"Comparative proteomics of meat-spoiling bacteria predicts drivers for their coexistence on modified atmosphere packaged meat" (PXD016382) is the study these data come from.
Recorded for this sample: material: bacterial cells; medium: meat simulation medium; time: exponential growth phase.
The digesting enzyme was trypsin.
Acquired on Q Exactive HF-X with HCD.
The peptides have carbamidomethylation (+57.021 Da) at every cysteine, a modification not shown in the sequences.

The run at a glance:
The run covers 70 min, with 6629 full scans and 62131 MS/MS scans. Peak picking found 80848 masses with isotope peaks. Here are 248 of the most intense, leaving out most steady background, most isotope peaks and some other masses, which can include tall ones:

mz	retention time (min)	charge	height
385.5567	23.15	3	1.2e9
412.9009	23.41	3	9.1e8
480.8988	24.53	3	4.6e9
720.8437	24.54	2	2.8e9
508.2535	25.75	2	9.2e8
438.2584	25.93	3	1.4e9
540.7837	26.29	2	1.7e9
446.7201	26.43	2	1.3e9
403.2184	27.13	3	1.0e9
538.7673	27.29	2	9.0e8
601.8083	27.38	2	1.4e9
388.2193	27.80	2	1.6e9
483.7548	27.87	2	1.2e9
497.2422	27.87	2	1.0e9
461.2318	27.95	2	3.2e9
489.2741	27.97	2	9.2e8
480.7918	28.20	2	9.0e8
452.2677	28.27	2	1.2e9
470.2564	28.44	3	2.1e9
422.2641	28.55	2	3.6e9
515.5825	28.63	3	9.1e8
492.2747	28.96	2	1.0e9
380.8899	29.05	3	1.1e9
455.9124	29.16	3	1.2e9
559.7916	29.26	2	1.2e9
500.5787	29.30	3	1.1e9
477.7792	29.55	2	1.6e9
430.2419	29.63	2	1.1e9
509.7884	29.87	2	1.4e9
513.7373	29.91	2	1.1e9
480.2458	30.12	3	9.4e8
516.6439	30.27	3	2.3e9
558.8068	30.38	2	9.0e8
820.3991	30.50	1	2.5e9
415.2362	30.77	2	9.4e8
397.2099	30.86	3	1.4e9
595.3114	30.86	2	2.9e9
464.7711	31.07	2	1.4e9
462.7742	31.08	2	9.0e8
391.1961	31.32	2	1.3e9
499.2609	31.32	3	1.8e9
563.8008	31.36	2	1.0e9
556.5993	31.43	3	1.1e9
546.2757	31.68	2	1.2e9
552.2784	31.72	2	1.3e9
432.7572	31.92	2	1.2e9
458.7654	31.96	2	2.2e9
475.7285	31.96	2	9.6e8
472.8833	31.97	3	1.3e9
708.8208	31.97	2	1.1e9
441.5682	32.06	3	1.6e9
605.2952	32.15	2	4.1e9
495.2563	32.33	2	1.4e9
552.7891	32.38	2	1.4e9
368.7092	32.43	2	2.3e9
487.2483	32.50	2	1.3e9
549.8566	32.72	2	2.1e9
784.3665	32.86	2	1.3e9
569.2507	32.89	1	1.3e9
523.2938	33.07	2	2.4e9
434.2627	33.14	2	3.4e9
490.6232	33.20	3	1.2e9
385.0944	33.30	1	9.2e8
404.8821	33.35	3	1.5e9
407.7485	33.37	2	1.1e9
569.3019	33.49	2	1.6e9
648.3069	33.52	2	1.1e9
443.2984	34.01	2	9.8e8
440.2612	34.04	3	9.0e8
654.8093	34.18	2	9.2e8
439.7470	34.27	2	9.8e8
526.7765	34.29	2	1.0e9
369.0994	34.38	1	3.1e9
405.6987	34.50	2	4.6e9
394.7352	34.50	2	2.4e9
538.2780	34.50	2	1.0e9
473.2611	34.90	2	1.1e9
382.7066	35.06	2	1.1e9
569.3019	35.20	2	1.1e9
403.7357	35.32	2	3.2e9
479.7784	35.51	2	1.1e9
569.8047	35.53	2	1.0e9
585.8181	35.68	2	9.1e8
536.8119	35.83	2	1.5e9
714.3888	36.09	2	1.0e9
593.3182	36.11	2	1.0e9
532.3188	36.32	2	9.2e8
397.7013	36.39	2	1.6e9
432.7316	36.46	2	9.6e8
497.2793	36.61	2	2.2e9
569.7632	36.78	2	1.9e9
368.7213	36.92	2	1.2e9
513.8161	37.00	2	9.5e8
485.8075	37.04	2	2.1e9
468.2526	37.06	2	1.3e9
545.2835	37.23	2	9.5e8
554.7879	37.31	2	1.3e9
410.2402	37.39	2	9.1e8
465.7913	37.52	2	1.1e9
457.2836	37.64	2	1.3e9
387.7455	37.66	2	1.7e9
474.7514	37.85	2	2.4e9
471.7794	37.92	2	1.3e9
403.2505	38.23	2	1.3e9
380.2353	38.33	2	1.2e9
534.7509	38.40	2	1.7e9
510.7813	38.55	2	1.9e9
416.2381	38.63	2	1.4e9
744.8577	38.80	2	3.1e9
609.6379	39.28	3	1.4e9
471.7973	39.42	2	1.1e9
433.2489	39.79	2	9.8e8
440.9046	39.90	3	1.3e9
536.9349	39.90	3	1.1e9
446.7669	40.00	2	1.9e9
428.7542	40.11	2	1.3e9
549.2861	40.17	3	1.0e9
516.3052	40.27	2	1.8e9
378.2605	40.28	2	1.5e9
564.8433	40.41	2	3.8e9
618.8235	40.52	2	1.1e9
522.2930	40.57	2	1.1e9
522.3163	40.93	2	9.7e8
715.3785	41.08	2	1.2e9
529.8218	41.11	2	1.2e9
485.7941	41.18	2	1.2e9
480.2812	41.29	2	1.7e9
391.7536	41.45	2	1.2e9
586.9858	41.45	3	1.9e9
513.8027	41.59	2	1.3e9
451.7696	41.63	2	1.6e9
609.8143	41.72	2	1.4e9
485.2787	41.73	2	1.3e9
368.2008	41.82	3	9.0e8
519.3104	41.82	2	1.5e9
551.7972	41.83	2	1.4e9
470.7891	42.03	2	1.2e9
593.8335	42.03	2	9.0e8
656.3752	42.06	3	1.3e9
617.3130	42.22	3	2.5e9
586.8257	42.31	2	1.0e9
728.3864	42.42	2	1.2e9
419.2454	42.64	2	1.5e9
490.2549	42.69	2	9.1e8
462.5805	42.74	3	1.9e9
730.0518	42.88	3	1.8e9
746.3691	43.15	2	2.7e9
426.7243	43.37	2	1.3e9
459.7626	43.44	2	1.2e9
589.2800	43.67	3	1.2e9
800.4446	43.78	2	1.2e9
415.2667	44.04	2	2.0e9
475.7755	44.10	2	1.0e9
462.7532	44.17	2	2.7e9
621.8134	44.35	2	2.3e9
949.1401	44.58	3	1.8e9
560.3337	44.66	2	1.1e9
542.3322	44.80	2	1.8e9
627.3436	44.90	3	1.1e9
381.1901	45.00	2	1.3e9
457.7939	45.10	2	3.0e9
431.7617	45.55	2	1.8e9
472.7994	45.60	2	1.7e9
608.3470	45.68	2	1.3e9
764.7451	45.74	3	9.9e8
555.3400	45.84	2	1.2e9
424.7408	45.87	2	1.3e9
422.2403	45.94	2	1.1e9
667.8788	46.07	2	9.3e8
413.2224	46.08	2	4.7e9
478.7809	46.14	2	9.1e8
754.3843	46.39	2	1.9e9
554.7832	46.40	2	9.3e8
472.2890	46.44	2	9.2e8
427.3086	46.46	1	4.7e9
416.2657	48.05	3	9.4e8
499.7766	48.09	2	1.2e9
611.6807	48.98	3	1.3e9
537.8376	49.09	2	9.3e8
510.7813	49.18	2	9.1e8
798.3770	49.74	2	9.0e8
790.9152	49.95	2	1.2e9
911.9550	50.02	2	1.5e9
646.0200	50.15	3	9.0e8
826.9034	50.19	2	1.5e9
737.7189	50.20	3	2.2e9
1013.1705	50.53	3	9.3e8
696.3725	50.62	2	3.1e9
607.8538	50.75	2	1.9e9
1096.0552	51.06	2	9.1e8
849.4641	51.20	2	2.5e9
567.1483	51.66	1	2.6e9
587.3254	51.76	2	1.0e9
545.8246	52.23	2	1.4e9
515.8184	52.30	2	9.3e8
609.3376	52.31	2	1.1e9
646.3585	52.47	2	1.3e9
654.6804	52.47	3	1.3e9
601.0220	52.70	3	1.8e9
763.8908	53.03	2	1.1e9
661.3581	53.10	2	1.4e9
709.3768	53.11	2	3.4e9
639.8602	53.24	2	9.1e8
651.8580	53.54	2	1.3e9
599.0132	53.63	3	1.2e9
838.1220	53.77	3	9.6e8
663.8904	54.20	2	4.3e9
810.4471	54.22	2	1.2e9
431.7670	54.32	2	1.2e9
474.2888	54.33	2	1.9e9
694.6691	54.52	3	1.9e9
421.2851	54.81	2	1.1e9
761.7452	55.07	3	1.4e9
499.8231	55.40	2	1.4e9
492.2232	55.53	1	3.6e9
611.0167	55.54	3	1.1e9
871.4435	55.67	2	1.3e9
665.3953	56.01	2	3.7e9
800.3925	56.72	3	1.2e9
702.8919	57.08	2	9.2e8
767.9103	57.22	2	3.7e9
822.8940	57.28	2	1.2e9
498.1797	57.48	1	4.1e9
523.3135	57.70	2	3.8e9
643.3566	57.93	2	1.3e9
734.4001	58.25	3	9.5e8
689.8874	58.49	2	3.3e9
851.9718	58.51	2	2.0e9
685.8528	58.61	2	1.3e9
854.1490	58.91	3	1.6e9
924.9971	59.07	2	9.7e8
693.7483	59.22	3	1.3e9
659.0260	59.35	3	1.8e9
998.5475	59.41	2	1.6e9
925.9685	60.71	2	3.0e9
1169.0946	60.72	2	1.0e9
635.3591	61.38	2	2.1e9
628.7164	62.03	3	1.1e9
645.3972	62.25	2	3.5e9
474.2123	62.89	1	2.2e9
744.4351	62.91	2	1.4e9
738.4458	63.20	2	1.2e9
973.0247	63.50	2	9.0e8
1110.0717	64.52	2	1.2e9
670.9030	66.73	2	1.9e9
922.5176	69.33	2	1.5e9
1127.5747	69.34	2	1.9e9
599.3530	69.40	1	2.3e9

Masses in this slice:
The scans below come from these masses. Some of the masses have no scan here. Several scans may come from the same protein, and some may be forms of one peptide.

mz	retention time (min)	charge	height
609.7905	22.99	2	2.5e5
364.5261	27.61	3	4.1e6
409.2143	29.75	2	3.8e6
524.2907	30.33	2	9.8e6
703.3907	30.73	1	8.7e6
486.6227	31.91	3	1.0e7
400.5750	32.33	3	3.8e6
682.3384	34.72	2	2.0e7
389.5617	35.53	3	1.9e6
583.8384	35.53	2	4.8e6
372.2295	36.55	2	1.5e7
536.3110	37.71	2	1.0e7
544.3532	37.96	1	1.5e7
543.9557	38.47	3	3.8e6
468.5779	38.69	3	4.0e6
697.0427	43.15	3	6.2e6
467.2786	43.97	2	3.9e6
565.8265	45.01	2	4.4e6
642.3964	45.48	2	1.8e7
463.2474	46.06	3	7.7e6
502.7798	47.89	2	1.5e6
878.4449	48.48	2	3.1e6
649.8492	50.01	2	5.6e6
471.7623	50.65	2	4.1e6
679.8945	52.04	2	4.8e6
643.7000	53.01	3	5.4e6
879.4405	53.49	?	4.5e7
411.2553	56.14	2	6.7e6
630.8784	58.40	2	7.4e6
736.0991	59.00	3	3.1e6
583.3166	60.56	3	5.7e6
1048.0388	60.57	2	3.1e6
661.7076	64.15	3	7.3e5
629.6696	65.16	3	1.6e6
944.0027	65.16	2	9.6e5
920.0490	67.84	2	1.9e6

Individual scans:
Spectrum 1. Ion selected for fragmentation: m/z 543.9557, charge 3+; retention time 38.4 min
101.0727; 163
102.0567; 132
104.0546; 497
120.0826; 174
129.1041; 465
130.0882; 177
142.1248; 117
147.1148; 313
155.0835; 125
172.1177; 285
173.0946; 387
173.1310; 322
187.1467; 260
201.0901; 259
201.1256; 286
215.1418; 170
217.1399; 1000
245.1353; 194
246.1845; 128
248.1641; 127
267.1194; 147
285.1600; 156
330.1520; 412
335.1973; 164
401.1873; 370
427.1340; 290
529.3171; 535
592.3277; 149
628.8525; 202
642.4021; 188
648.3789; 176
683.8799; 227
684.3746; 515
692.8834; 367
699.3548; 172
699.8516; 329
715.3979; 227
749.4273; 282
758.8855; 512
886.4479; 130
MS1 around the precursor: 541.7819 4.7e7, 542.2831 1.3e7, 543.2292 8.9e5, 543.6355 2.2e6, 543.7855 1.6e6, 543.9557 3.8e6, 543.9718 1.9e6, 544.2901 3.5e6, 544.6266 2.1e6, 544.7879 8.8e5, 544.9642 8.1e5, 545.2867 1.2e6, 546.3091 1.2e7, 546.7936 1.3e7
Putative IDs:
1. ITQQNHDLTMLSTK - fairly confident
Assignments: 147.1148 y1 +K; 248.1641 y2 +T; 335.1973 y3 +S; 758.8855 y13^2; 215.1418 b2 +IT; 129.1041 y1-18; 130.0882 y1-17; 699.3548 y12-18^2; 699.8516 y12-17^2; 187.1467 a2; 101.0727 imm. Q; 104.0546 imm. M

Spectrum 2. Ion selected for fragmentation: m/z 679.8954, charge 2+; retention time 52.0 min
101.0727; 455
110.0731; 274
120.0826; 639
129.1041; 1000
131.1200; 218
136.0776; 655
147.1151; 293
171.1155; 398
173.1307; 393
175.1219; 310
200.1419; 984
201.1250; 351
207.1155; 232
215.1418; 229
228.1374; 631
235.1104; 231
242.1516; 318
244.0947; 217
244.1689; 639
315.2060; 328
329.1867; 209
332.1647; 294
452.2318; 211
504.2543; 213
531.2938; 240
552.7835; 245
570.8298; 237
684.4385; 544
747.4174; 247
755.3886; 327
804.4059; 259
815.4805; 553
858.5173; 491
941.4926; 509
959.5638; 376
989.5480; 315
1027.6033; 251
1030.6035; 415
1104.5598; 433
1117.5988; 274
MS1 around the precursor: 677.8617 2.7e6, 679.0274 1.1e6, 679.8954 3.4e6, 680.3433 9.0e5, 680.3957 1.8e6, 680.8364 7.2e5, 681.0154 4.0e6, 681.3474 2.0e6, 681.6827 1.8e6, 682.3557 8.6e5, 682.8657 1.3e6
Putative IDs:
1. KLQLEGLFDAPK - fairly confident
Assignments: 147.1151 y1 +K; 244.1689 y2 +P; 315.2060 y3 +A; 747.4174 y7; 989.5480 y9 +LE; 1117.5988 y10 +Q; 129.1041 y1-18; 101.0727 imm. Q; 120.0826 imm. F
Likely also present: SLQATGLEVTAIR (2+), giving 175.1219 y1; 201.1250 b2; 329.1867 b3; 858.5173 y8; 959.5638 y9; 1030.6035 y10

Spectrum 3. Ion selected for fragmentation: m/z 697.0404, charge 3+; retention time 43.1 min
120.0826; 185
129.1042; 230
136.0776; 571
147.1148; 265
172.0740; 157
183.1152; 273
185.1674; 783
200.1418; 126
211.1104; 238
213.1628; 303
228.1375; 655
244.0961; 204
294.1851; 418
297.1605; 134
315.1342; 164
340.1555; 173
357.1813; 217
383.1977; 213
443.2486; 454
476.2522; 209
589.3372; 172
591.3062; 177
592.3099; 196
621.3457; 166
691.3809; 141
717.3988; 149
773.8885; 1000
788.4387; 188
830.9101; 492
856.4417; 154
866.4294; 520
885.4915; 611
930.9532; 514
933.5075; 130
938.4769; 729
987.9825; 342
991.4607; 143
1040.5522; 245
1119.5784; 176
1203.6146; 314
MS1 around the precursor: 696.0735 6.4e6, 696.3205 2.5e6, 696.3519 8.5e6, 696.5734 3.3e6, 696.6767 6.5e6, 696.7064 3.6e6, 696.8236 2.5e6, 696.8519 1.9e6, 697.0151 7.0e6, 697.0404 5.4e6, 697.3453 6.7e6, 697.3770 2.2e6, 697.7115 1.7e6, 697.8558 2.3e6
Putative IDs:
1. LVGLEGREDAYPAQLSGGQK via the M+1 peak - confident
Assignments: 147.1148 y1 +K; 476.2522 y5; 589.3372 y6 +L; 717.3988 y7 +Q; 788.4387 y8 +A; 885.4915 y9 +P; 443.2486 y9^2; 938.4769 y18^2; 213.1628 b2 +LV; 1040.5522 b10; 1203.6146 b11 +Y; 129.1042 y1-18; 185.1674 a2; 297.1605 PAQ internal; 357.1813 GLEG internal; 136.0776 imm. Y

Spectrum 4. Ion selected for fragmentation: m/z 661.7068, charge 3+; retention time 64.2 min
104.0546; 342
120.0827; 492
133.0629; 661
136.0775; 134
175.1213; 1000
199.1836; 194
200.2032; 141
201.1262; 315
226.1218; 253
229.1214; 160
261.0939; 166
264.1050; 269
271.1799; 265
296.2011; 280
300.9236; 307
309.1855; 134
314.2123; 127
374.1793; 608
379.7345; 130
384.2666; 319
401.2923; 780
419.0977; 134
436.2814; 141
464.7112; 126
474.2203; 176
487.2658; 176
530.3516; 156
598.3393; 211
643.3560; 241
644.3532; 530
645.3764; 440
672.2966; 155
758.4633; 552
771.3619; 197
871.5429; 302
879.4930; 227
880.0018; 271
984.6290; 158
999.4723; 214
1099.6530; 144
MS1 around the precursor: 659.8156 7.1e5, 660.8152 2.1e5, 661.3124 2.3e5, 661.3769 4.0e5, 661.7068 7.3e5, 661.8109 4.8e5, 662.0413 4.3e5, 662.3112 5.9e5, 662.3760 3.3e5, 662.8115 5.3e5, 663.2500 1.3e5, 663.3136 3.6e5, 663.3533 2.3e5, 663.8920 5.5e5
Putative IDs:
1. PQTTDEVLDLLLDINKR - confident
Assignments: 175.1213 y1 +R; 530.3516 y4 +INK; 645.3764 y5 +D; 758.4633 y6 +L; 379.7345 y6^2; 871.5429 y7 +L; 436.2814 y7^2; 984.6290 y8 +L; 1099.6530 y9 +D; 879.4930 y15^2; 226.1218 b2 +PQ; 672.2966 b6; 771.3619 b7 +V; 999.4723 b9 +LD; 880.0018 y15^2 13C

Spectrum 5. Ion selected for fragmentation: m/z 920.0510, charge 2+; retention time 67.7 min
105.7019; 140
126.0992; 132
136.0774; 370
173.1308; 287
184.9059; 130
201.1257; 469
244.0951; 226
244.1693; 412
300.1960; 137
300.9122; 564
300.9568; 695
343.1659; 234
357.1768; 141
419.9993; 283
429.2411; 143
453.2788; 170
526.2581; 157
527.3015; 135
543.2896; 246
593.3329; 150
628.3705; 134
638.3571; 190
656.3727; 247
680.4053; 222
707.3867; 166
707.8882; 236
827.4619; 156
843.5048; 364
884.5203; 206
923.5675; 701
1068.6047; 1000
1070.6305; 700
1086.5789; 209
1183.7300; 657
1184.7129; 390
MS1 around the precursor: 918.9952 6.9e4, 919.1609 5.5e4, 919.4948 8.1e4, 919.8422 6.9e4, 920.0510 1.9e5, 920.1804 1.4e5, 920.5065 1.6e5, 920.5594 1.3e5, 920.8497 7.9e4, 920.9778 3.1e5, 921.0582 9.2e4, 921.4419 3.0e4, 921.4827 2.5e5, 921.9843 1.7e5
Putative IDs:
1. TVVENILFPLEIAGVPK - fairly confident
Assignments: 244.1693 y2 +PK; 923.5675 y9; 1070.6305 y10 +F; 1183.7300 y11 +L; 201.1257 b2 +TV; 300.1960 b3 +V; 429.2411 b4 +E; 543.2896 b5 +N; 656.3727 b6 +I; 453.2788 y9-18^2; 527.3015 y10-17^2; 526.2581 b5-17; 638.3571 b6-18; 173.1308 a2; 244.0951 EN internal; 343.1659 VEN internal

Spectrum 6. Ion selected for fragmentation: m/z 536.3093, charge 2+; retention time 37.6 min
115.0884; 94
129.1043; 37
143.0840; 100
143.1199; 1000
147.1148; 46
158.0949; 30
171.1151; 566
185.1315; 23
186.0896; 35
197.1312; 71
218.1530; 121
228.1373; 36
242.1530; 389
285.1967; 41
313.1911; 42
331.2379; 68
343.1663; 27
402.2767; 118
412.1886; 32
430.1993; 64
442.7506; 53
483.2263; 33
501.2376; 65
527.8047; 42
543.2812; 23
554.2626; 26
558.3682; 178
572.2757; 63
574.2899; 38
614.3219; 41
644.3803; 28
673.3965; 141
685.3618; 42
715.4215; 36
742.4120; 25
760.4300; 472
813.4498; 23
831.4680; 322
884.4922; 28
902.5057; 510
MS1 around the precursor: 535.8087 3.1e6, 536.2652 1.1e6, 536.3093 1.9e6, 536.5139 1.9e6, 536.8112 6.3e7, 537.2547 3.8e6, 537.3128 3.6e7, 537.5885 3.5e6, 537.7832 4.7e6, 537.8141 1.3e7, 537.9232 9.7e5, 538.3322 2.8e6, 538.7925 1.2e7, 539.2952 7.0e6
Putative IDs:
1. INQAIENLR via the M+1 peak - doubtful
Assignments: 644.3803 y5; 715.4215 y6 +A; 228.1373 b2 +IN; 158.0949 y1-17

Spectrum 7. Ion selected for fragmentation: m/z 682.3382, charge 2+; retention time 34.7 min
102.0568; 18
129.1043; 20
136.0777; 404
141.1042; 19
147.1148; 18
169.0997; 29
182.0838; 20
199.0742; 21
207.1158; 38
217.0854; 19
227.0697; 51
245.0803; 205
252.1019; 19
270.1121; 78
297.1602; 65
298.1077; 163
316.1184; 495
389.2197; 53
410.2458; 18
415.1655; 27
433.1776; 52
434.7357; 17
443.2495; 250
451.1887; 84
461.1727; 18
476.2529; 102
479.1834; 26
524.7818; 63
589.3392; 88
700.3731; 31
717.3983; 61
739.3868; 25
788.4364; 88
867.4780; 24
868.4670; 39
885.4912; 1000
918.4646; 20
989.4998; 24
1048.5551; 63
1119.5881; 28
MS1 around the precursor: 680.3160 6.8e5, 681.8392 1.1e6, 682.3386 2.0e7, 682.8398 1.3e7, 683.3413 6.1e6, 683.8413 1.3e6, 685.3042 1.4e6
Putative IDs:
1. EDAYPAQLSGGQK - confident
Assignments: 147.1148 y1 +K; 389.2197 y4 +GGQ; 476.2529 y5 +S; 589.3392 y6 +L; 717.3983 y7 +Q; 788.4364 y8 +A; 885.4912 y9 +P; 443.2495 y9^2; 1048.5551 y10 +Y; 524.7818 y10^2; 1119.5881 y11 +A; 245.0803 b2 +ED; 316.1184 b3 +A; 479.1834 b4 +Y; 129.1043 y1-18; 700.3731 y7-17; 867.4780 y9-18; 868.4670 y9-17; 434.7357 y9-17^2; 227.0697 b2-18; 298.1077 b3-18; 461.1727 b4-18; 102.0568 a1; 217.0854 a2; 451.1887 a4; 141.1042 PA-28 internal; 169.0997 PA internal; 297.1602 PAQ internal; 410.2458 PAQL internal; 136.0777 imm. Y

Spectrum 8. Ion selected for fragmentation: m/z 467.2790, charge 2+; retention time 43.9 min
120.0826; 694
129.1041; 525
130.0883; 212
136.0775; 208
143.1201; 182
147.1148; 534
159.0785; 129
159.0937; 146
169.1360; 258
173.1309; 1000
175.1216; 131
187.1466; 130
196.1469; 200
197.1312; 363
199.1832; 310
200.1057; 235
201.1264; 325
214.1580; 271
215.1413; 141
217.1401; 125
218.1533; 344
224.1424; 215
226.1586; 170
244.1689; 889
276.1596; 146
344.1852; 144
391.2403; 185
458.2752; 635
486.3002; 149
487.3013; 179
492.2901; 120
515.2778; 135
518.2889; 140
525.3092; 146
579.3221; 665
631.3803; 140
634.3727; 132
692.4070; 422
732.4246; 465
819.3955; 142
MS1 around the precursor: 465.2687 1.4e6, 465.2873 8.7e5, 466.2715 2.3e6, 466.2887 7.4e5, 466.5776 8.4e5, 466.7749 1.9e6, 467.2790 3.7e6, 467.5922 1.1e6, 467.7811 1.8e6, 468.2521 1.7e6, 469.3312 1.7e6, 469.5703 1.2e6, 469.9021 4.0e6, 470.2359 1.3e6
Putative IDs:
1. QLISTFPK - confident
Assignments: 147.1148 y1 +K; 244.1689 y2 +P; 391.2403 y3 +F; 492.2901 y4 +T; 579.3221 y5 +S; 692.4070 y6 +I; 129.1041 y1-18; 130.0883 y1-17; 226.1586 y2-18; 224.1424 b2-18; 525.3092 b5-18; 214.1580 a2; 458.2752 parent-18^2; 173.1309 IS-28 internal; 201.1264 IS internal; 120.0826 imm. F

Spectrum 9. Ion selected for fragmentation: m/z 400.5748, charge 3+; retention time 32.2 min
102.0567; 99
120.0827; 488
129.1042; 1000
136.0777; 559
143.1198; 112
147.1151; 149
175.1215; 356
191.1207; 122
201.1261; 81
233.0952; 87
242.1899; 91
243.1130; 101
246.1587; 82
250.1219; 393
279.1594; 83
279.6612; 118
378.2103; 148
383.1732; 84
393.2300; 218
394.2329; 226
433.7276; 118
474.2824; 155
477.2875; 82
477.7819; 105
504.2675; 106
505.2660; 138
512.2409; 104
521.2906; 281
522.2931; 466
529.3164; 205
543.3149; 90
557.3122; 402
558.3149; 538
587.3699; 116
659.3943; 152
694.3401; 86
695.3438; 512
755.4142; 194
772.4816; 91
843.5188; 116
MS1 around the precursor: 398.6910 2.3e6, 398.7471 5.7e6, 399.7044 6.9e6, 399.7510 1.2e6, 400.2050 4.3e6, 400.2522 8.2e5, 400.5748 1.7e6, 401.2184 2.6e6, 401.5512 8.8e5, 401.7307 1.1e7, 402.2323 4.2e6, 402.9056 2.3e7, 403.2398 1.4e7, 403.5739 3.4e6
Putative IDs:
1. INQAIENLRK via the M+1 peak - fairly confident
Assignments: 147.1151 y1 +K; 659.3943 y5; 772.4816 y6 +I; 843.5188 y7 +A; 543.3149 y9^2 +NQ; 129.1042 y1-18; 477.2875 y8-18^2; 477.7819 y8-17^2; 102.0567 imm. E

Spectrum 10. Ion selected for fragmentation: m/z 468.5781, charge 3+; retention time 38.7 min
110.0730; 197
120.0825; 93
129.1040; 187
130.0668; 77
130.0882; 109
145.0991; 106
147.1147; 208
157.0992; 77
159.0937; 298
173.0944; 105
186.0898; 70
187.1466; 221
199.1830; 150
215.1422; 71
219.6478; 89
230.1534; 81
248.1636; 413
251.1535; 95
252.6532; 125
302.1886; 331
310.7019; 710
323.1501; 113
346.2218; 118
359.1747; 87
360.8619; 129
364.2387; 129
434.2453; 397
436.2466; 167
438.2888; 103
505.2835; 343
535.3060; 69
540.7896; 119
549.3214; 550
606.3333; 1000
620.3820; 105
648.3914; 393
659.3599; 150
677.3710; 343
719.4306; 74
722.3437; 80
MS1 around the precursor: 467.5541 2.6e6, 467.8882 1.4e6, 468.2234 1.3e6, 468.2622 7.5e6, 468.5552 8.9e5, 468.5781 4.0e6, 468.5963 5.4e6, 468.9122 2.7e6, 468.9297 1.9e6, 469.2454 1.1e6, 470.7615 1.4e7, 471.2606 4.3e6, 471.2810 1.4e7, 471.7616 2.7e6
Putative IDs:
1. IVEHGNVM[Oxidation]DVFK - tentative
Assignments: 147.1147 y1 +K; 130.0882 y1-17; 110.0730 imm. H; 120.0825 imm. F

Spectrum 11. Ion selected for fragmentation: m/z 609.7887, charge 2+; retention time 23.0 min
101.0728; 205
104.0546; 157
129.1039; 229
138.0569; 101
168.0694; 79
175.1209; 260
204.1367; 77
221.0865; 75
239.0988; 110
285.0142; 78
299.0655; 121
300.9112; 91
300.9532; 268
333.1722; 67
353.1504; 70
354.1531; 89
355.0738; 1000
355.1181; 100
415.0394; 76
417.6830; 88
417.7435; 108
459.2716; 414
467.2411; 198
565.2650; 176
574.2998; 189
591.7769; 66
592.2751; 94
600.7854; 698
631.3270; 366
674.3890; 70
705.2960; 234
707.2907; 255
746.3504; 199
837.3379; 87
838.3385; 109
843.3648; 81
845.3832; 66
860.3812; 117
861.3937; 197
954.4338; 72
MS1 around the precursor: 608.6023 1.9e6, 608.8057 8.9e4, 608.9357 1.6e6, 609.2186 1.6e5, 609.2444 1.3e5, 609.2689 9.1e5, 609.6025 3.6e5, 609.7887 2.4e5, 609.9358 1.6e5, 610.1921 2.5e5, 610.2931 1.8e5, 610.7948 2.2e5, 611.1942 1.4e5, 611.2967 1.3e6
Putative IDs: unidentified

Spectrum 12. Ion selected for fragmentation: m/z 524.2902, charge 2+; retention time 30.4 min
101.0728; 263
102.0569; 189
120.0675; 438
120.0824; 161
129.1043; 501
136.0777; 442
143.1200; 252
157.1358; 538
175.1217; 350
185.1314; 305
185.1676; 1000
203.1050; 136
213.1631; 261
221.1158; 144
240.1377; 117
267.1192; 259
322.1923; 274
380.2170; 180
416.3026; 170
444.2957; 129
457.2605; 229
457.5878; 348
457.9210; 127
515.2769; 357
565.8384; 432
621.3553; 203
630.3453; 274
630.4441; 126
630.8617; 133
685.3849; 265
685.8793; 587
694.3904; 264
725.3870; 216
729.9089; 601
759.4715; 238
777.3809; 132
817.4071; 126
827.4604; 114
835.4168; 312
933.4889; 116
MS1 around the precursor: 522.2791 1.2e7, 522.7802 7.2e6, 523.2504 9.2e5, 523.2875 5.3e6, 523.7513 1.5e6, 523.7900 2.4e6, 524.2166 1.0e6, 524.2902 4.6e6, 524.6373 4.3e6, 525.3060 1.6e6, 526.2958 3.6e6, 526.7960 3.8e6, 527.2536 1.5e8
Putative IDs:
1. VIEKVEETT - fairly confident
Assignments: 120.0675 y1 +T; 221.1158 y2 +T; 835.4168 y7; 213.1631 b2 +VI; 827.4604 b7; 102.0569 y1-18; 203.1050 y2-18; 817.4071 y7-18; 185.1676 a2

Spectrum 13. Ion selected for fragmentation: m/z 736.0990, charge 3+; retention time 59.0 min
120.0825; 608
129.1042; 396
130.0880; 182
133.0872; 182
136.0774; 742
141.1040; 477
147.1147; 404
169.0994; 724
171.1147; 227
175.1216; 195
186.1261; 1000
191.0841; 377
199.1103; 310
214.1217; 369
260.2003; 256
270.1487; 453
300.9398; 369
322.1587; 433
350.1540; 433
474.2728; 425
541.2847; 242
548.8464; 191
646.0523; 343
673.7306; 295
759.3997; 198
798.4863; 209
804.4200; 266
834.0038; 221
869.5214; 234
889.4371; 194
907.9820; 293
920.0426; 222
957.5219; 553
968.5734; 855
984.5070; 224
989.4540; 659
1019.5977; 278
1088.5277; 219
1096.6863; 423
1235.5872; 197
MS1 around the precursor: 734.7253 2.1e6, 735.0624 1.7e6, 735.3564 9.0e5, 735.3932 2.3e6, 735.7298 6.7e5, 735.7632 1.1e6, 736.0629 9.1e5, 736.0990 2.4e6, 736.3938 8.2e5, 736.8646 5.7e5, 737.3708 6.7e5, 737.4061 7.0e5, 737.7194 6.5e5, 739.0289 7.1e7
Putative IDs:
1. APTPTAAAELSVPLLRDEILK via the M+1 peak - fairly confident
Assignments: 147.1147 y1 +K; 260.2003 y2 +L; 1096.6863 y9; 548.8464 y9^2; 798.4863 y14^2; 834.0038 y15^2 +A; 869.5214 y16^2 +A; 920.0426 y17^2 +T; 968.5734 y18^2 +P; 646.0523 y18^3; 169.0994 b2 +AP; 270.1487 b3 +T; 129.1042 y1-18; 130.0880 y1-17; 141.1040 a2; 214.1217 AAA internal

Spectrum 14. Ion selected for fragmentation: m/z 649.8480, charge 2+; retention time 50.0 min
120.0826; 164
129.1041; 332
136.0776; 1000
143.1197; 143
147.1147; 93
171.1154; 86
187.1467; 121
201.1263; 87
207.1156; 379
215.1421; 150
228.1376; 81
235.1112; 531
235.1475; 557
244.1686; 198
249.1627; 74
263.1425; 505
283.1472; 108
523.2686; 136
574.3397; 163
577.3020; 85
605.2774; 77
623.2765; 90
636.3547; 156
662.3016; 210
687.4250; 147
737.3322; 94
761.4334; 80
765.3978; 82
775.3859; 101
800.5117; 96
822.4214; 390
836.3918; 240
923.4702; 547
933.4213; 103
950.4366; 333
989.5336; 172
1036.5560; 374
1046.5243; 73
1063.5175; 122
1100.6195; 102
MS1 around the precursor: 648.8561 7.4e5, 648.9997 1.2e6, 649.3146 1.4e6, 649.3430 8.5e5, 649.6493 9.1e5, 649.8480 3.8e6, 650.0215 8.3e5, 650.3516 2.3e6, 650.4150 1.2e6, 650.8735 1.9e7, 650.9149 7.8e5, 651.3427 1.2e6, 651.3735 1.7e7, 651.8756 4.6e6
Putative IDs:
1. VYLTGEISNFR - confident
Assignments: 523.2686 y4; 636.3547 y5 +I; 765.3978 y6 +E; 822.4214 y7 +G; 923.4702 y8 +T; 1036.5560 y9 +L; 263.1425 b2 +VY; 235.1475 a2; 187.1467 LT-28 internal; 201.1263 IS internal; 215.1421 LT internal; 120.0826 imm. F; 136.0776 imm. Y

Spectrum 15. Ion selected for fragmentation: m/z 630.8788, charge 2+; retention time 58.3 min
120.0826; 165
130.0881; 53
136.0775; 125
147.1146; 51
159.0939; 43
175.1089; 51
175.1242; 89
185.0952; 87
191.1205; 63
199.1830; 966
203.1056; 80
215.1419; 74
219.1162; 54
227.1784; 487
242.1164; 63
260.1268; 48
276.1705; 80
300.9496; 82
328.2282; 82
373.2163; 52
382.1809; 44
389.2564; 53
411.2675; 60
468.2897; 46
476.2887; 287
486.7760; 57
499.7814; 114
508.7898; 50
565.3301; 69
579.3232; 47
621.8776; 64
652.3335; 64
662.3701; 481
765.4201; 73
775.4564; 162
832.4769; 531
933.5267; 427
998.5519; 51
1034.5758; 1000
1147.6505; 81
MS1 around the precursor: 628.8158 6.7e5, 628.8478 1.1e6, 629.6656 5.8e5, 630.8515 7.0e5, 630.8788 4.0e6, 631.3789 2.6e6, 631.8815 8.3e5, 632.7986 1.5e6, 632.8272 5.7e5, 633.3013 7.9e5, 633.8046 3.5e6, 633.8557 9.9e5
Putative IDs:
1. LLTTGLWSLTR - confident
Assignments: 276.1705 y2 +TR; 389.2564 y3 +L; 476.2887 y4 +S; 662.3701 y5 +W; 775.4564 y6 +L; 832.4769 y7 +G; 933.5267 y8 +T; 1034.5758 y9 +T; 227.1784 b2 +LL; 328.2282 b3 +T; 508.7898 y9-18^2; 565.3301 y10-18^2; 411.2675 b4-18; 468.2897 b5-18; 199.1830 a2; 621.8776 parent-18^2; 175.1089 TT-28 internal; 185.0952 TT-18 internal; 203.1056 TT internal; 215.1419 LT internal; 242.1164 TTG-18 internal; 260.1268 TTG internal; 159.0939 imm. W

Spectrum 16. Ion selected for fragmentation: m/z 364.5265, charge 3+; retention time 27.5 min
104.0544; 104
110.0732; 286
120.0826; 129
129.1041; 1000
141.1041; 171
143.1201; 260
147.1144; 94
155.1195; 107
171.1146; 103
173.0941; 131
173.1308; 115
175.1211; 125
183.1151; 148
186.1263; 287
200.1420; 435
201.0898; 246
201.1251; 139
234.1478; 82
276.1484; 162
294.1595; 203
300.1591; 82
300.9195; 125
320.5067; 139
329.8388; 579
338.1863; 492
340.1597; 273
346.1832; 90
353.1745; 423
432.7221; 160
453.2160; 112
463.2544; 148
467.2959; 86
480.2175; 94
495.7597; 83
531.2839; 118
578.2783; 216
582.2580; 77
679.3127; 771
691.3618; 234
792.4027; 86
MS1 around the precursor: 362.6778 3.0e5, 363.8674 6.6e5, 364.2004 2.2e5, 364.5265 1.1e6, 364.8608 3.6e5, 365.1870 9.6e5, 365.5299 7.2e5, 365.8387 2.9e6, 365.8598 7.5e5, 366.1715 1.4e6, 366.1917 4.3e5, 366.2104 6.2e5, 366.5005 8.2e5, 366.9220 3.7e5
Putative IDs:
1. NIGKPEDYR - confident
Assignments: 175.1211 y1 +R; 338.1863 y2 +Y; 453.2160 y3 +D; 582.2580 y4 +E; 679.3127 y5 +P; 340.1597 y5^2; 432.7221 y7^2 +GK; 200.1420 a2

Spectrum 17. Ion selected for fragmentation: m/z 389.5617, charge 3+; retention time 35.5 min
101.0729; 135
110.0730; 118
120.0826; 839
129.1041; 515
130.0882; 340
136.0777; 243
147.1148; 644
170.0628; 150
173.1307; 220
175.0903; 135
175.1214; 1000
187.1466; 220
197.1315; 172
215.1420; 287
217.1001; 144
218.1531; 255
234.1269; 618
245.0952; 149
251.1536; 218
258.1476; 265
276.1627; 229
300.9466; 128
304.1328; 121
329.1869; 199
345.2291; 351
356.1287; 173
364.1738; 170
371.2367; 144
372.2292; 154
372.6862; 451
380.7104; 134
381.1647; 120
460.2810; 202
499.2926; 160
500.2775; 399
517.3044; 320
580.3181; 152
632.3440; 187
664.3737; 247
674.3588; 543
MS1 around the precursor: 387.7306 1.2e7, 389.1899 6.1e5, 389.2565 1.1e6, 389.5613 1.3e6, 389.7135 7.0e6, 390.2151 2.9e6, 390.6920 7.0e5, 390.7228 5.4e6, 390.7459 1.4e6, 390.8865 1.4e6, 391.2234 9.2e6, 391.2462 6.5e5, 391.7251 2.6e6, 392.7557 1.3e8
Putative IDs:
1. IHLGTGQIEAK - fairly confident
Assignments: 147.1148 y1 +K; 218.1531 y2 +A; 460.2810 y4 +IE; 251.1536 b2 +IH; 130.0882 y1-17; 329.1869 y3-18; 110.0730 imm. H

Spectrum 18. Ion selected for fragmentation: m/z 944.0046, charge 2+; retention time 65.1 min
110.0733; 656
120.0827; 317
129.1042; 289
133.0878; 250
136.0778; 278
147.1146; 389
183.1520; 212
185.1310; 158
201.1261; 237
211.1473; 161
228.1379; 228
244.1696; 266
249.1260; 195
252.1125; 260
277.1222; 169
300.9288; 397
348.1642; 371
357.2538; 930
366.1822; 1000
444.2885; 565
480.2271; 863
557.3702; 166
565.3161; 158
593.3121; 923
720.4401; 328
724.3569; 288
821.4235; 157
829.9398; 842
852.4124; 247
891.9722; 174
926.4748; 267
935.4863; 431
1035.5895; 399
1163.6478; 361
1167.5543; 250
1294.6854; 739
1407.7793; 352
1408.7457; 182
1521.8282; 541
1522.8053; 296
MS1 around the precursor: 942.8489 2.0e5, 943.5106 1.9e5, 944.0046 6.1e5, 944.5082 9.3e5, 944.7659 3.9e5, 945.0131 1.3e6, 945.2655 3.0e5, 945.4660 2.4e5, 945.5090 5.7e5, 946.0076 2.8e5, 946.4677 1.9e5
Putative IDs:
1. DIHNLMQSLDYLSPLK - confident
Assignments: 147.1146 y1 +K; 357.2538 y3 +PL; 444.2885 y4 +S; 557.3702 y5 +L; 720.4401 y6 +Y; 1035.5895 y9 +SLD; 1163.6478 y10 +Q; 1294.6854 y11 +M; 1407.7793 y12 +L; 1521.8282 y13 +N; 829.9398 y14^2 +H; 366.1822 b3 +DIH; 480.2271 b4 +N; 593.3121 b5 +L; 724.3569 b6 +M; 852.4124 b7 +Q; 1167.5543 b10 +SLD; 129.1042 y1-18; 821.4235 y14-17^2; 201.1261 a2; 565.3161 a5; 935.4863 parent-17^2; 183.1520 PL-28 internal; 211.1473 PL internal; 228.1379 NL internal; 252.1125 HN internal; 110.0733 imm. H; 136.0778 imm. Y

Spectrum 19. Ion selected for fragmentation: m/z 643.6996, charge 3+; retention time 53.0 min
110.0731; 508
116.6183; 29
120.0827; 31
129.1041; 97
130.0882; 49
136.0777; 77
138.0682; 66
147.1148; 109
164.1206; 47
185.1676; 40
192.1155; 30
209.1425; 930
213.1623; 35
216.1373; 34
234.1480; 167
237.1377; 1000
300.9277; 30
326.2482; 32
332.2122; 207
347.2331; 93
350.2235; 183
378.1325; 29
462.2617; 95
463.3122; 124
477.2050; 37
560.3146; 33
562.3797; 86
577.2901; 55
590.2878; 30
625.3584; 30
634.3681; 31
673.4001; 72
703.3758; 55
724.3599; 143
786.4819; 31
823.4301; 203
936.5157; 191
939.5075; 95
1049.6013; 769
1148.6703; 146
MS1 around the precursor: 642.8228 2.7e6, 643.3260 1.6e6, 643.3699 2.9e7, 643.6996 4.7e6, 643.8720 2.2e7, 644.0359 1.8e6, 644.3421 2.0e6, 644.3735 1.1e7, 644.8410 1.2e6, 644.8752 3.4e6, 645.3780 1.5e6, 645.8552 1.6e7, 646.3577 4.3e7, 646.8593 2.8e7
Putative IDs:
1. IVKEDEVDLTIIEGNIK via the M+1 peak - fairly confident
Assignments: 147.1148 y1 +K; 216.1373 y4^2 +GNI; 560.3146 y5 +E; 673.4001 y6 +I; 786.4819 y7 +I; 213.1623 b2 +IV; 129.1041 y1-18; 130.0882 y1-17; 185.1676 a2

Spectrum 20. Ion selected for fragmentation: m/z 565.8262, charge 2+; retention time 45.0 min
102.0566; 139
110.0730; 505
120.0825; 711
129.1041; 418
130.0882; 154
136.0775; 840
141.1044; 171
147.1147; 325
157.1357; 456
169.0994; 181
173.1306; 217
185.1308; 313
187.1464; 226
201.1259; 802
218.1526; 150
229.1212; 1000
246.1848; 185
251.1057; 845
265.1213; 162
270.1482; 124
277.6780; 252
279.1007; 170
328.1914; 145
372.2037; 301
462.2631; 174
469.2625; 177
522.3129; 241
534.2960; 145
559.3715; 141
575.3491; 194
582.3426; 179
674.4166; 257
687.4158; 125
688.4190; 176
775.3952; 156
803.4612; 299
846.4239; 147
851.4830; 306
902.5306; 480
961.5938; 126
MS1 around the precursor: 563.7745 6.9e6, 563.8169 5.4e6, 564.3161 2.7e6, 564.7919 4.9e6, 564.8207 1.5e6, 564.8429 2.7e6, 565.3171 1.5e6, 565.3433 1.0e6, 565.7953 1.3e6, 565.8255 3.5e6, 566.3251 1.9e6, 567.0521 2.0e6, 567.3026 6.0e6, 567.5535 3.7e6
Putative IDs:
1. VEVEVITDVK - confident
Assignments: 147.1147 y1 +K; 246.1848 y2 +V; 462.2631 y4 +TD; 575.3491 y5 +I; 674.4166 y6 +V; 803.4612 y7 +E; 902.5306 y8 +V; 229.1212 b2 +VE; 328.1914 b3 +V; 129.1041 y1-18; 130.0882 y1-17; 201.1259 a2; 102.0566 imm. E

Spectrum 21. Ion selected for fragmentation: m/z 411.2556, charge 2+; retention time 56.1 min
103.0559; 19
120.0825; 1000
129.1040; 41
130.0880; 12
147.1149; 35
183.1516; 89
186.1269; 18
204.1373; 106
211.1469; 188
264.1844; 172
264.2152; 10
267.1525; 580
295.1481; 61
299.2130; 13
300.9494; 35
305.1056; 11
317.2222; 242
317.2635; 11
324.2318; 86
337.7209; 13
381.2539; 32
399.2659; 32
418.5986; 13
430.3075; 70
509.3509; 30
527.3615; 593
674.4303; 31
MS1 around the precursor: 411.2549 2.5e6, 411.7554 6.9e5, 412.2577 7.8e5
Putative IDs:
1. FFPLLGK - confident
Assignments: 147.1149 y1 +K; 204.1373 y2 +G; 317.2222 y3 +L; 430.3075 y4 +L; 527.3615 y5 +P; 264.1844 y5^2; 674.4303 y6 +F; 337.7209 y6^2; 295.1481 b2 +FF; 129.1040 y1-18; 130.0880 y1-17; 186.1269 y2-18; 299.2130 y3-18; 267.1525 a2; 183.1516 PL-28 internal; 211.1469 PL internal; 324.2318 PLL internal; 381.2539 PLLG internal; 120.0825 imm. F

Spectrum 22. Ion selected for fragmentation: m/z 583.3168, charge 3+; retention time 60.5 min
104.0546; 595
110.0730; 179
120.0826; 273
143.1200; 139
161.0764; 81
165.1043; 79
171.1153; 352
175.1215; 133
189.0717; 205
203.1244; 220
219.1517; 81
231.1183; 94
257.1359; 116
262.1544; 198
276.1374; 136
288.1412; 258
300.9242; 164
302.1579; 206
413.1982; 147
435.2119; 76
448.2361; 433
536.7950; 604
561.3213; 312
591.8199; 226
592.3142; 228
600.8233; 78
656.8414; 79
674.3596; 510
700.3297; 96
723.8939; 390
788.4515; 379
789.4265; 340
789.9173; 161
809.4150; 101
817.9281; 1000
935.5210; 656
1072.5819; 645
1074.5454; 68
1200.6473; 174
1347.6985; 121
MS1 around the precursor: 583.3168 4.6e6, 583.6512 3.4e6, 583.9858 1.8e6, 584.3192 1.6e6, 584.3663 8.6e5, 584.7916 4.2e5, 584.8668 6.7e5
Putative IDs:
1. IGMVFQHFNLLWSR - confident
Assignments: 175.1215 y1 +R; 262.1544 y2 +S; 448.2361 y3 +W; 561.3213 y4 +L; 788.4515 y6 +NL; 935.5210 y7 +F; 1072.5819 y8 +H; 536.7950 y8^2; 1200.6473 y9 +Q; 600.8233 y9^2; 674.3596 y10^2 +F; 723.8939 y11^2 +V; 817.9281 y13^2 +GM; 171.1153 b2 +IG; 302.1579 b3 +M; 591.8199 y9-18^2; 592.3142 y9-17^2; 809.4150 y13-17^2; 143.1200 a2; 161.0764 GM-28 internal; 189.0717 GM internal; 203.1244 MV-28 internal; 231.1183 MV internal; 276.1374 FQ internal; 288.1412 GMV internal; 413.1982 FQH internal; 435.2119 GMVF internal; 104.0546 imm. M; 110.0730 imm. H; 120.0826 imm. F

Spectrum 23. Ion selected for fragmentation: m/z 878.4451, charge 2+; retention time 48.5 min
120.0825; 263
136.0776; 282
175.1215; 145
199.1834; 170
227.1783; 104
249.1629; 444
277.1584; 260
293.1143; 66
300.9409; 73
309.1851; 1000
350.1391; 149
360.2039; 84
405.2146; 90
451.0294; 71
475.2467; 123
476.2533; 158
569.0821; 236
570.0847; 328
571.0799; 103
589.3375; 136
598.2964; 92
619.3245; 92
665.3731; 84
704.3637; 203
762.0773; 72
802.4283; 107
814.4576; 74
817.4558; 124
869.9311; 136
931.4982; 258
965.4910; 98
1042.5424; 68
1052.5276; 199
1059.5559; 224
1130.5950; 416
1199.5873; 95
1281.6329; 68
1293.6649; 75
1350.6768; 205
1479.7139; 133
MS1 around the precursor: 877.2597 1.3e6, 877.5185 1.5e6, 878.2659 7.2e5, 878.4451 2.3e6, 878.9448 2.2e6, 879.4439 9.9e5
Putative IDs:
1. LYEGYAQNLDLATER - confident
Assignments: 175.1215 y1 +R; 405.2146 y3 +TE; 476.2533 y4 +A; 589.3375 y5 +L; 704.3637 y6 +D; 817.4558 y7 +L; 931.4982 y8 +N; 1059.5559 y9 +Q; 1130.5950 y10 +A; 1293.6649 y11 +Y; 1350.6768 y12 +G; 1479.7139 y13 +E; 277.1584 b2 +LY; 1052.5276 b9; 249.1629 a2; 869.9311 parent-17^2; 350.1391 YEG internal; 136.0776 imm. Y

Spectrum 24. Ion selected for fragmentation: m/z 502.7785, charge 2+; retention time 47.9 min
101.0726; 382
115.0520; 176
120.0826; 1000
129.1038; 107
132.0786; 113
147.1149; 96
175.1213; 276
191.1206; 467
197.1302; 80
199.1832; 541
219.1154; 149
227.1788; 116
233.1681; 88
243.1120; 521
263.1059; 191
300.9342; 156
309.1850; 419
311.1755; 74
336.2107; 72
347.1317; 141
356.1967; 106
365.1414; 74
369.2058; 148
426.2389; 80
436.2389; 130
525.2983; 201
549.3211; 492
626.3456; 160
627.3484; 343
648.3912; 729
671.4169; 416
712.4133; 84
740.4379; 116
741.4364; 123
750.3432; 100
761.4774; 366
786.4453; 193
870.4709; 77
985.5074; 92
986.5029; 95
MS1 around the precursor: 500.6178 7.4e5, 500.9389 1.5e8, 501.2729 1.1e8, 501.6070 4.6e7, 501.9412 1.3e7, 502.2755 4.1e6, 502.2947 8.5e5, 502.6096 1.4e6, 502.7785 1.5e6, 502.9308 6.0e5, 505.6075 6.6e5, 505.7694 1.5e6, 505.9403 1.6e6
Putative IDs:
1. AFDPSQLVK - fairly confident
Assignments: 147.1149 y1 +K; 671.4169 y6; 336.2107 y6^2; 786.4453 y7 +D; 219.1154 b2 +AF; 129.1038 y1-18; 191.1206 a2; 426.2389 PSQL internal; 101.0726 imm. Q; 120.0826 imm. F
Likely also present: GGQIVLNFR (2+), giving 115.0520 b2; 175.1213 y1; 243.1120 b3; 356.1967 b4; 436.2389 y3; 549.3211 y4; 648.3912 y5; 761.4774 y6

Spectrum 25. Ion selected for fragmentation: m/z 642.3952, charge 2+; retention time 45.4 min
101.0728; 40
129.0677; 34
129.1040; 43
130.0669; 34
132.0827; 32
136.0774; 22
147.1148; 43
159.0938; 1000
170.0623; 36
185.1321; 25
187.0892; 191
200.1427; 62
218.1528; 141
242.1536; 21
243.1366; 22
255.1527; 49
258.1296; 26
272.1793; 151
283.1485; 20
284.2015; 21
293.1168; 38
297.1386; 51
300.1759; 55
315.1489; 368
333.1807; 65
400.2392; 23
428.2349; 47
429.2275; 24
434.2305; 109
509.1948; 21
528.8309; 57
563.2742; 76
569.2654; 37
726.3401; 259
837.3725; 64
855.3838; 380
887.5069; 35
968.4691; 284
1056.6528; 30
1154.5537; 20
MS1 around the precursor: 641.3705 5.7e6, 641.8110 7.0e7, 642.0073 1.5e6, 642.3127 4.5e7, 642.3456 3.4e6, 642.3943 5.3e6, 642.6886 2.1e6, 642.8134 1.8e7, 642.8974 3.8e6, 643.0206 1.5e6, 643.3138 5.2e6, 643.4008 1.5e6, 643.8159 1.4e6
Putative IDs: not identified

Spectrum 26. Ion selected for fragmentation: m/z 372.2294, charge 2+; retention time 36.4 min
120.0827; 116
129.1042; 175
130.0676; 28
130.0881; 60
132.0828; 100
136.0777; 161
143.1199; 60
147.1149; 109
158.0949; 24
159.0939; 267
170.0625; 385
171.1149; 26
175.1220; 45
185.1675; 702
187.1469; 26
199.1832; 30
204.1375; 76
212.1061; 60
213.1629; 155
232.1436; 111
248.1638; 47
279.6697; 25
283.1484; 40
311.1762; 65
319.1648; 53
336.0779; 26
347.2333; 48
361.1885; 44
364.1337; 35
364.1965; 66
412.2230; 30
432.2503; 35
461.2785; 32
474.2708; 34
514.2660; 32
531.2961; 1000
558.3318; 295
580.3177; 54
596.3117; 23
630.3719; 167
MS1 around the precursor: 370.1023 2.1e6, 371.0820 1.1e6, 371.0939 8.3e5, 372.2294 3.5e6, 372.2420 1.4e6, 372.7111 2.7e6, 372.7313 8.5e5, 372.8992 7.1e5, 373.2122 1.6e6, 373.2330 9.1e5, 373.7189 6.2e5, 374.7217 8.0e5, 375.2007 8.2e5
Putative IDs:
1. LVGLEGR - fairly confident
Assignments: 175.1220 y1 +R; 232.1436 y2 +G; 361.1885 y3 +E; 474.2708 y4 +L; 531.2961 y5 +G; 630.3719 y6 +V; 213.1629 b2 +LV; 158.0949 y1-17; 514.2660 y5-17; 185.1675 a2; 143.1199 GL-28 internal; 171.1149 GL internal

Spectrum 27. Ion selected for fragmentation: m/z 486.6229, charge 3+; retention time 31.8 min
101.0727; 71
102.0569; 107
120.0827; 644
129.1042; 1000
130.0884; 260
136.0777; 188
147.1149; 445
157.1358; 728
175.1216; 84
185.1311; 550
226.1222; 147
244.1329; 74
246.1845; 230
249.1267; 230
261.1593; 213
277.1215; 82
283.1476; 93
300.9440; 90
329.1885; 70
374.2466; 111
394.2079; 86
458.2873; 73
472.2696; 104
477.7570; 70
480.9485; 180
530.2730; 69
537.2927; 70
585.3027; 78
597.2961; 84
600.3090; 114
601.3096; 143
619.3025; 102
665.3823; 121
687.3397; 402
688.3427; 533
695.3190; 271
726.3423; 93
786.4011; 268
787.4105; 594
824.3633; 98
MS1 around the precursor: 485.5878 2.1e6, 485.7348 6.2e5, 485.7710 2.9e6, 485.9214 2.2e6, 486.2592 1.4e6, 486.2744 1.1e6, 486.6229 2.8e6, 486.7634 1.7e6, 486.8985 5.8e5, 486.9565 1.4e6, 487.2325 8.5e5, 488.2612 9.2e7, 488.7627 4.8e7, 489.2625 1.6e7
Putative IDs:
1. KATNKEDAILLNK - fairly confident
Assignments: 147.1149 y1 +K; 261.1593 y2 +N; 374.2466 y3 +L; 665.3823 y12^2; 787.4105 b7; 394.2079 b7^2; 129.1042 y1-18; 130.0884 y1-17; 244.1329 y2-17; 477.7570 b9-17^2; 480.9485 parent-17^3; 102.0569 imm. E

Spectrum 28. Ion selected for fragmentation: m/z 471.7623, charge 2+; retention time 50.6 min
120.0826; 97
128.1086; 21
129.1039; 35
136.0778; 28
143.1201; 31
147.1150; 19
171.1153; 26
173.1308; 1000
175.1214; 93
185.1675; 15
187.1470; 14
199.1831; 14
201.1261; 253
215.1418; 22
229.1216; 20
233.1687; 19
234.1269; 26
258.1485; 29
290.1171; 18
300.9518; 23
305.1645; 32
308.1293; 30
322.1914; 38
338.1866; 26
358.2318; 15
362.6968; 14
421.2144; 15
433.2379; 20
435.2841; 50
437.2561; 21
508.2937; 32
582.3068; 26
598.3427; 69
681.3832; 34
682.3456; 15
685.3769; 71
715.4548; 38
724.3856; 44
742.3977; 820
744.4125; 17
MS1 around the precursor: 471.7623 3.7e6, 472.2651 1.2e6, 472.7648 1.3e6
Putative IDs:
1. SLGSYIFR - confident
Assignments: 175.1214 y1 +R; 322.1914 y2 +F; 598.3427 y4 +YI; 685.3769 y5 +S; 742.3977 y6 +G; 201.1261 b2 +SL; 258.1485 b3 +G; 305.1645 y2-17; 724.3856 y6-18; 362.6968 y6-18^2; 173.1308 a2; 143.1201 LG-28 internal; 171.1153 LG internal; 290.1171 GSY-18 internal; 308.1293 GSY internal; 421.2144 LGSY internal; 120.0826 imm. F; 136.0778 imm. Y

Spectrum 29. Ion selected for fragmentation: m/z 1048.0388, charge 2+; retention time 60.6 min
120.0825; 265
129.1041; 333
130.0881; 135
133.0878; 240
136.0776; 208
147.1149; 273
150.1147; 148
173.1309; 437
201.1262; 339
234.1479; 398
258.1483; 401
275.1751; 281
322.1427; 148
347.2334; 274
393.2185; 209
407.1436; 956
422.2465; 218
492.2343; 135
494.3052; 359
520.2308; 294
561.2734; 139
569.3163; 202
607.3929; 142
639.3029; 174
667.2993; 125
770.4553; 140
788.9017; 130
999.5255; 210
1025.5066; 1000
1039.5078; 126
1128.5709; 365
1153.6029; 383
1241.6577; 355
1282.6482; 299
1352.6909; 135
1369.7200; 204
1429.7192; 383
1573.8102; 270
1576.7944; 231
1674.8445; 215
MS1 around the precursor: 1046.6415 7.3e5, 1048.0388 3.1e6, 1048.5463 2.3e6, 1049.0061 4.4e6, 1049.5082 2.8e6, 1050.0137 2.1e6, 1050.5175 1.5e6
Putative IDs:
1. TVGYTGFQLENDYLFLSK - confident
Assignments: 147.1149 y1 +K; 234.1479 y2 +S; 347.2334 y3 +L; 494.3052 y4 +F; 607.3929 y5 +L; 770.4553 y6 +Y; 999.5255 y8 +ND; 1128.5709 y9 +E; 1241.6577 y10 +L; 1369.7200 y11 +Q; 1573.8102 y13 +GF; 201.1262 b2 +TV; 258.1483 b3 +G; 129.1041 y1-18; 130.0881 y1-17; 1352.6909 y11-17; 561.2734 b6-18; 173.1309 a2; 322.1427 GYT internal; 120.0825 imm. F; 136.0776 imm. Y
Likely also present: GM[Oxidation]WLFYEKPETEFFGAK (2+), giving 275.1751 y3; 422.2465 y4; 569.3163 y5; 1025.5066 y9; 1153.6029 y10; 1282.6482 y11

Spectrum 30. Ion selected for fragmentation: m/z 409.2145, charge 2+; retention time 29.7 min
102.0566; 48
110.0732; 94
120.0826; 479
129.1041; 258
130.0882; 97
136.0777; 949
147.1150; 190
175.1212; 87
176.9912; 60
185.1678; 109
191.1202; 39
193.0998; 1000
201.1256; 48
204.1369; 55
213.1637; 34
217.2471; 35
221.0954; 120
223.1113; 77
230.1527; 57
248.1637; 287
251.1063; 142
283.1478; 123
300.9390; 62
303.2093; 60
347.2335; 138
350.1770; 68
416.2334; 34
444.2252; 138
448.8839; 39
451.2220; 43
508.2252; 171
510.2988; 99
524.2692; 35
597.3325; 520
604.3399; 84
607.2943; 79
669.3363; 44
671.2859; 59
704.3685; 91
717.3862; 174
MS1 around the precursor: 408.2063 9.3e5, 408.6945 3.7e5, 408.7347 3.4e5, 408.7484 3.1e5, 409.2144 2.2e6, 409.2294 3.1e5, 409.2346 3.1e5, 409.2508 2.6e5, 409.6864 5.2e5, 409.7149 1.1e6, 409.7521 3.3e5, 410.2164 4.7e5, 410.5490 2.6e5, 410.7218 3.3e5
Putative IDs:
1. GYSYVTK - confident
Assignments: 147.1150 y1 +K; 248.1637 y2 +T; 347.2335 y3 +V; 510.2988 y4 +Y; 597.3325 y5 +S; 221.0954 b2 +GY; 129.1041 y1-18; 130.0882 y1-17; 230.1527 y2-18; 193.0998 a2; 201.1256 VT internal; 223.1113 YS-28 internal; 251.1063 YS internal; 350.1770 SYV internal; 451.2220 SYVT internal; 136.0777 imm. Y

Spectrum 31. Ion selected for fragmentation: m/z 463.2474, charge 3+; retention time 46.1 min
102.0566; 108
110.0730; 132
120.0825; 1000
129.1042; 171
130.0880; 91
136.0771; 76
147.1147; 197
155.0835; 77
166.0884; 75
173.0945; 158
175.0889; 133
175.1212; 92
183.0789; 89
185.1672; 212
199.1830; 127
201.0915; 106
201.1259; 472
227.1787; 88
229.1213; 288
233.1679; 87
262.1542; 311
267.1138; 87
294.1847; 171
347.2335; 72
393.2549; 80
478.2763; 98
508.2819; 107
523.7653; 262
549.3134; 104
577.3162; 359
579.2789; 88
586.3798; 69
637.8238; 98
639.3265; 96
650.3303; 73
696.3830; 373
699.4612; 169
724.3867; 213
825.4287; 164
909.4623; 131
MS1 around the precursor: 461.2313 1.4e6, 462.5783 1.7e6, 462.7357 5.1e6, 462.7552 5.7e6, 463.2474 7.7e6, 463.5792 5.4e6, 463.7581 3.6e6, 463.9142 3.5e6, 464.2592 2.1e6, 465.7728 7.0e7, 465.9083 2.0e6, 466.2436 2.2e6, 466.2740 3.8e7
Putative IDs:
1. IVEHGNVMDVFK - confident
Assignments: 147.1147 y1 +K; 294.1847 y2 +F; 393.2549 y3 +V; 508.2819 y4 +D; 639.3265 y5 +M; 909.4623 y8 +GNV; 523.7653 y9^2 +H; 637.8238 y11^2 +VE; 650.3303 b6; 129.1042 y1-18; 130.0880 y1-17; 579.2789 y10-18^2; 185.1672 a2; 102.0566 imm. E; 110.0730 imm. H; 120.0825 imm. F
Likely also present: VEFAMTVK (2+), giving 229.1213 b2; 347.2335 y3; 478.2763 y4; 549.3134 y5; 696.3830 y6; 825.4287 y7

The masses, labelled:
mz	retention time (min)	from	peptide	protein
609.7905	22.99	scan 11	unknown	-
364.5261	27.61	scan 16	NIGKPEDYR	DUF1295 domain-containing protein (A0AAW9JMX1)
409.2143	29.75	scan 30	GYSYVTK	xseA
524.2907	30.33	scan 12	VIEKVEETT	xseA
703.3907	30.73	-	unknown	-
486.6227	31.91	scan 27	KATNKEDAILLNK	GNAT family N-acetyltransferase (A0AAW9K2R7)
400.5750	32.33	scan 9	INQAIENLRK via the M+1 peak	Methionine ABC transporter ATP-binding protein (A0AAW9K012)
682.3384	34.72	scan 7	EDAYPAQLSGGQK	Methionine ABC transporter ATP-binding protein (A0AAW9K012)
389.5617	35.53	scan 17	IHLGTGQIEAK	xseA
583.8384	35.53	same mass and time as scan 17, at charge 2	IHLGTGQIEAK	xseA
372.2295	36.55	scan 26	LVGLEGR	Methionine ABC transporter ATP-binding protein (A0AAW9K012)
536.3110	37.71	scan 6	INQAIENLR via the M+1 peak (only a guess)	Methionine ABC transporter ATP-binding protein (A0AAW9K012), if the peptide is right
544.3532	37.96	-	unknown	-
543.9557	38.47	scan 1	ITQQNHDLTMLSTK	xseA
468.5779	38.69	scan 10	IVEHGNVM[Oxidation]DVFK (uncertain)	Methionine ABC transporter ATP-binding protein (A0AAW9K012), if the peptide is right
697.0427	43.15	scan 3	LVGLEGREDAYPAQLSGGQK via the M+1 peak	Methionine ABC transporter ATP-binding protein (A0AAW9K012)
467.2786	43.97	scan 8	QLISTFPK	xseA
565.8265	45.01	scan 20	VEVEVITDVK	Methionine ABC transporter ATP-binding protein (A0AAW9K012)
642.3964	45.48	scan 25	unknown	-
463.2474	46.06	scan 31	IVEHGNVMDVFK	Methionine ABC transporter ATP-binding protein (A0AAW9K012)
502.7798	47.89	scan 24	AFDPSQLVK	xseA
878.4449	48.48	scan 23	LYEGYAQNLDLATER	xseA
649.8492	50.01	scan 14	VYLTGEISNFR	xseA
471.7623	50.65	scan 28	SLGSYIFR	xseA
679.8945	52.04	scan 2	KLQLEGLFDAPK	xseA
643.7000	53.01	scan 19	IVKEDEVDLTIIEGNIK via the M+1 peak	Methionine ABC transporter ATP-binding protein (A0AAW9K012)
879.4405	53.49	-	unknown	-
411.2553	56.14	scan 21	FFPLLGK	DUF1295 domain-containing protein (A0AAW9JMX1)
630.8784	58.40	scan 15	LLTTGLWSLTR	DUF1295 domain-containing protein (A0AAW9JMX1)
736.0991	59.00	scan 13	APTPTAAAELSVPLLRDEILK via the M+1 peak	xseA
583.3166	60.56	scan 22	IGMVFQHFNLLWSR	Methionine ABC transporter ATP-binding protein (A0AAW9K012)
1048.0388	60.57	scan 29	TVGYTGFQLENDYLFLSK	GNAT family N-acetyltransferase (A0AAW9K2R7)
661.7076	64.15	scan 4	PQTTDEVLDLLLDINKR	Methionine ABC transporter ATP-binding protein (A0AAW9K012)
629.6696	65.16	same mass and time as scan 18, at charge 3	DIHNLMQSLDYLSPLK	xseA
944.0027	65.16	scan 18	DIHNLMQSLDYLSPLK	xseA
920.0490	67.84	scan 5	TVVENILFPLEIAGVPK	Methionine ABC transporter ATP-binding protein (A0AAW9K012)

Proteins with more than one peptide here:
- Scans 1, 2, 8, 12, 13, 14, 17, 18, 23, 24, 28 and 30: 12 peptides of Exodeoxyribonuclease 7 large subunit (xseA, A0AAW9K1D2). These scans cover residues 28-38, 118-137, 250-270, 296-303, 308-322, 331-344, 347-355, 382-397, 402-408 and 427-446 of its 446 residues.
- Scans 3, 4, 5, 7, 9, 19, 20, 22, 26 and 31: 10 peptides of Methionine ABC transporter ATP-binding protein (RAK27_00455, A0AAW9K012). These scans cover residues 84-114, 127-146, 173-189, 219-230, 285-301, 322-331 and 334-343 of its 343 residues. Scans 6 and 10 may belong here too.
- Scans 15, 16 and 21: 3 peptides of DUF1295 domain-containing protein (RAK27_03740, A0AAW9JMX1). These scans cover residues 80-88, 173-183 and 250-256 of its 259 residues.
- Scans 27 and 29: 2 peptides of GNAT family N-acetyltransferase (RAK27_03640, A0AAW9K2R7). These scans cover residues 6-18 and 69-86 of its 168 residues.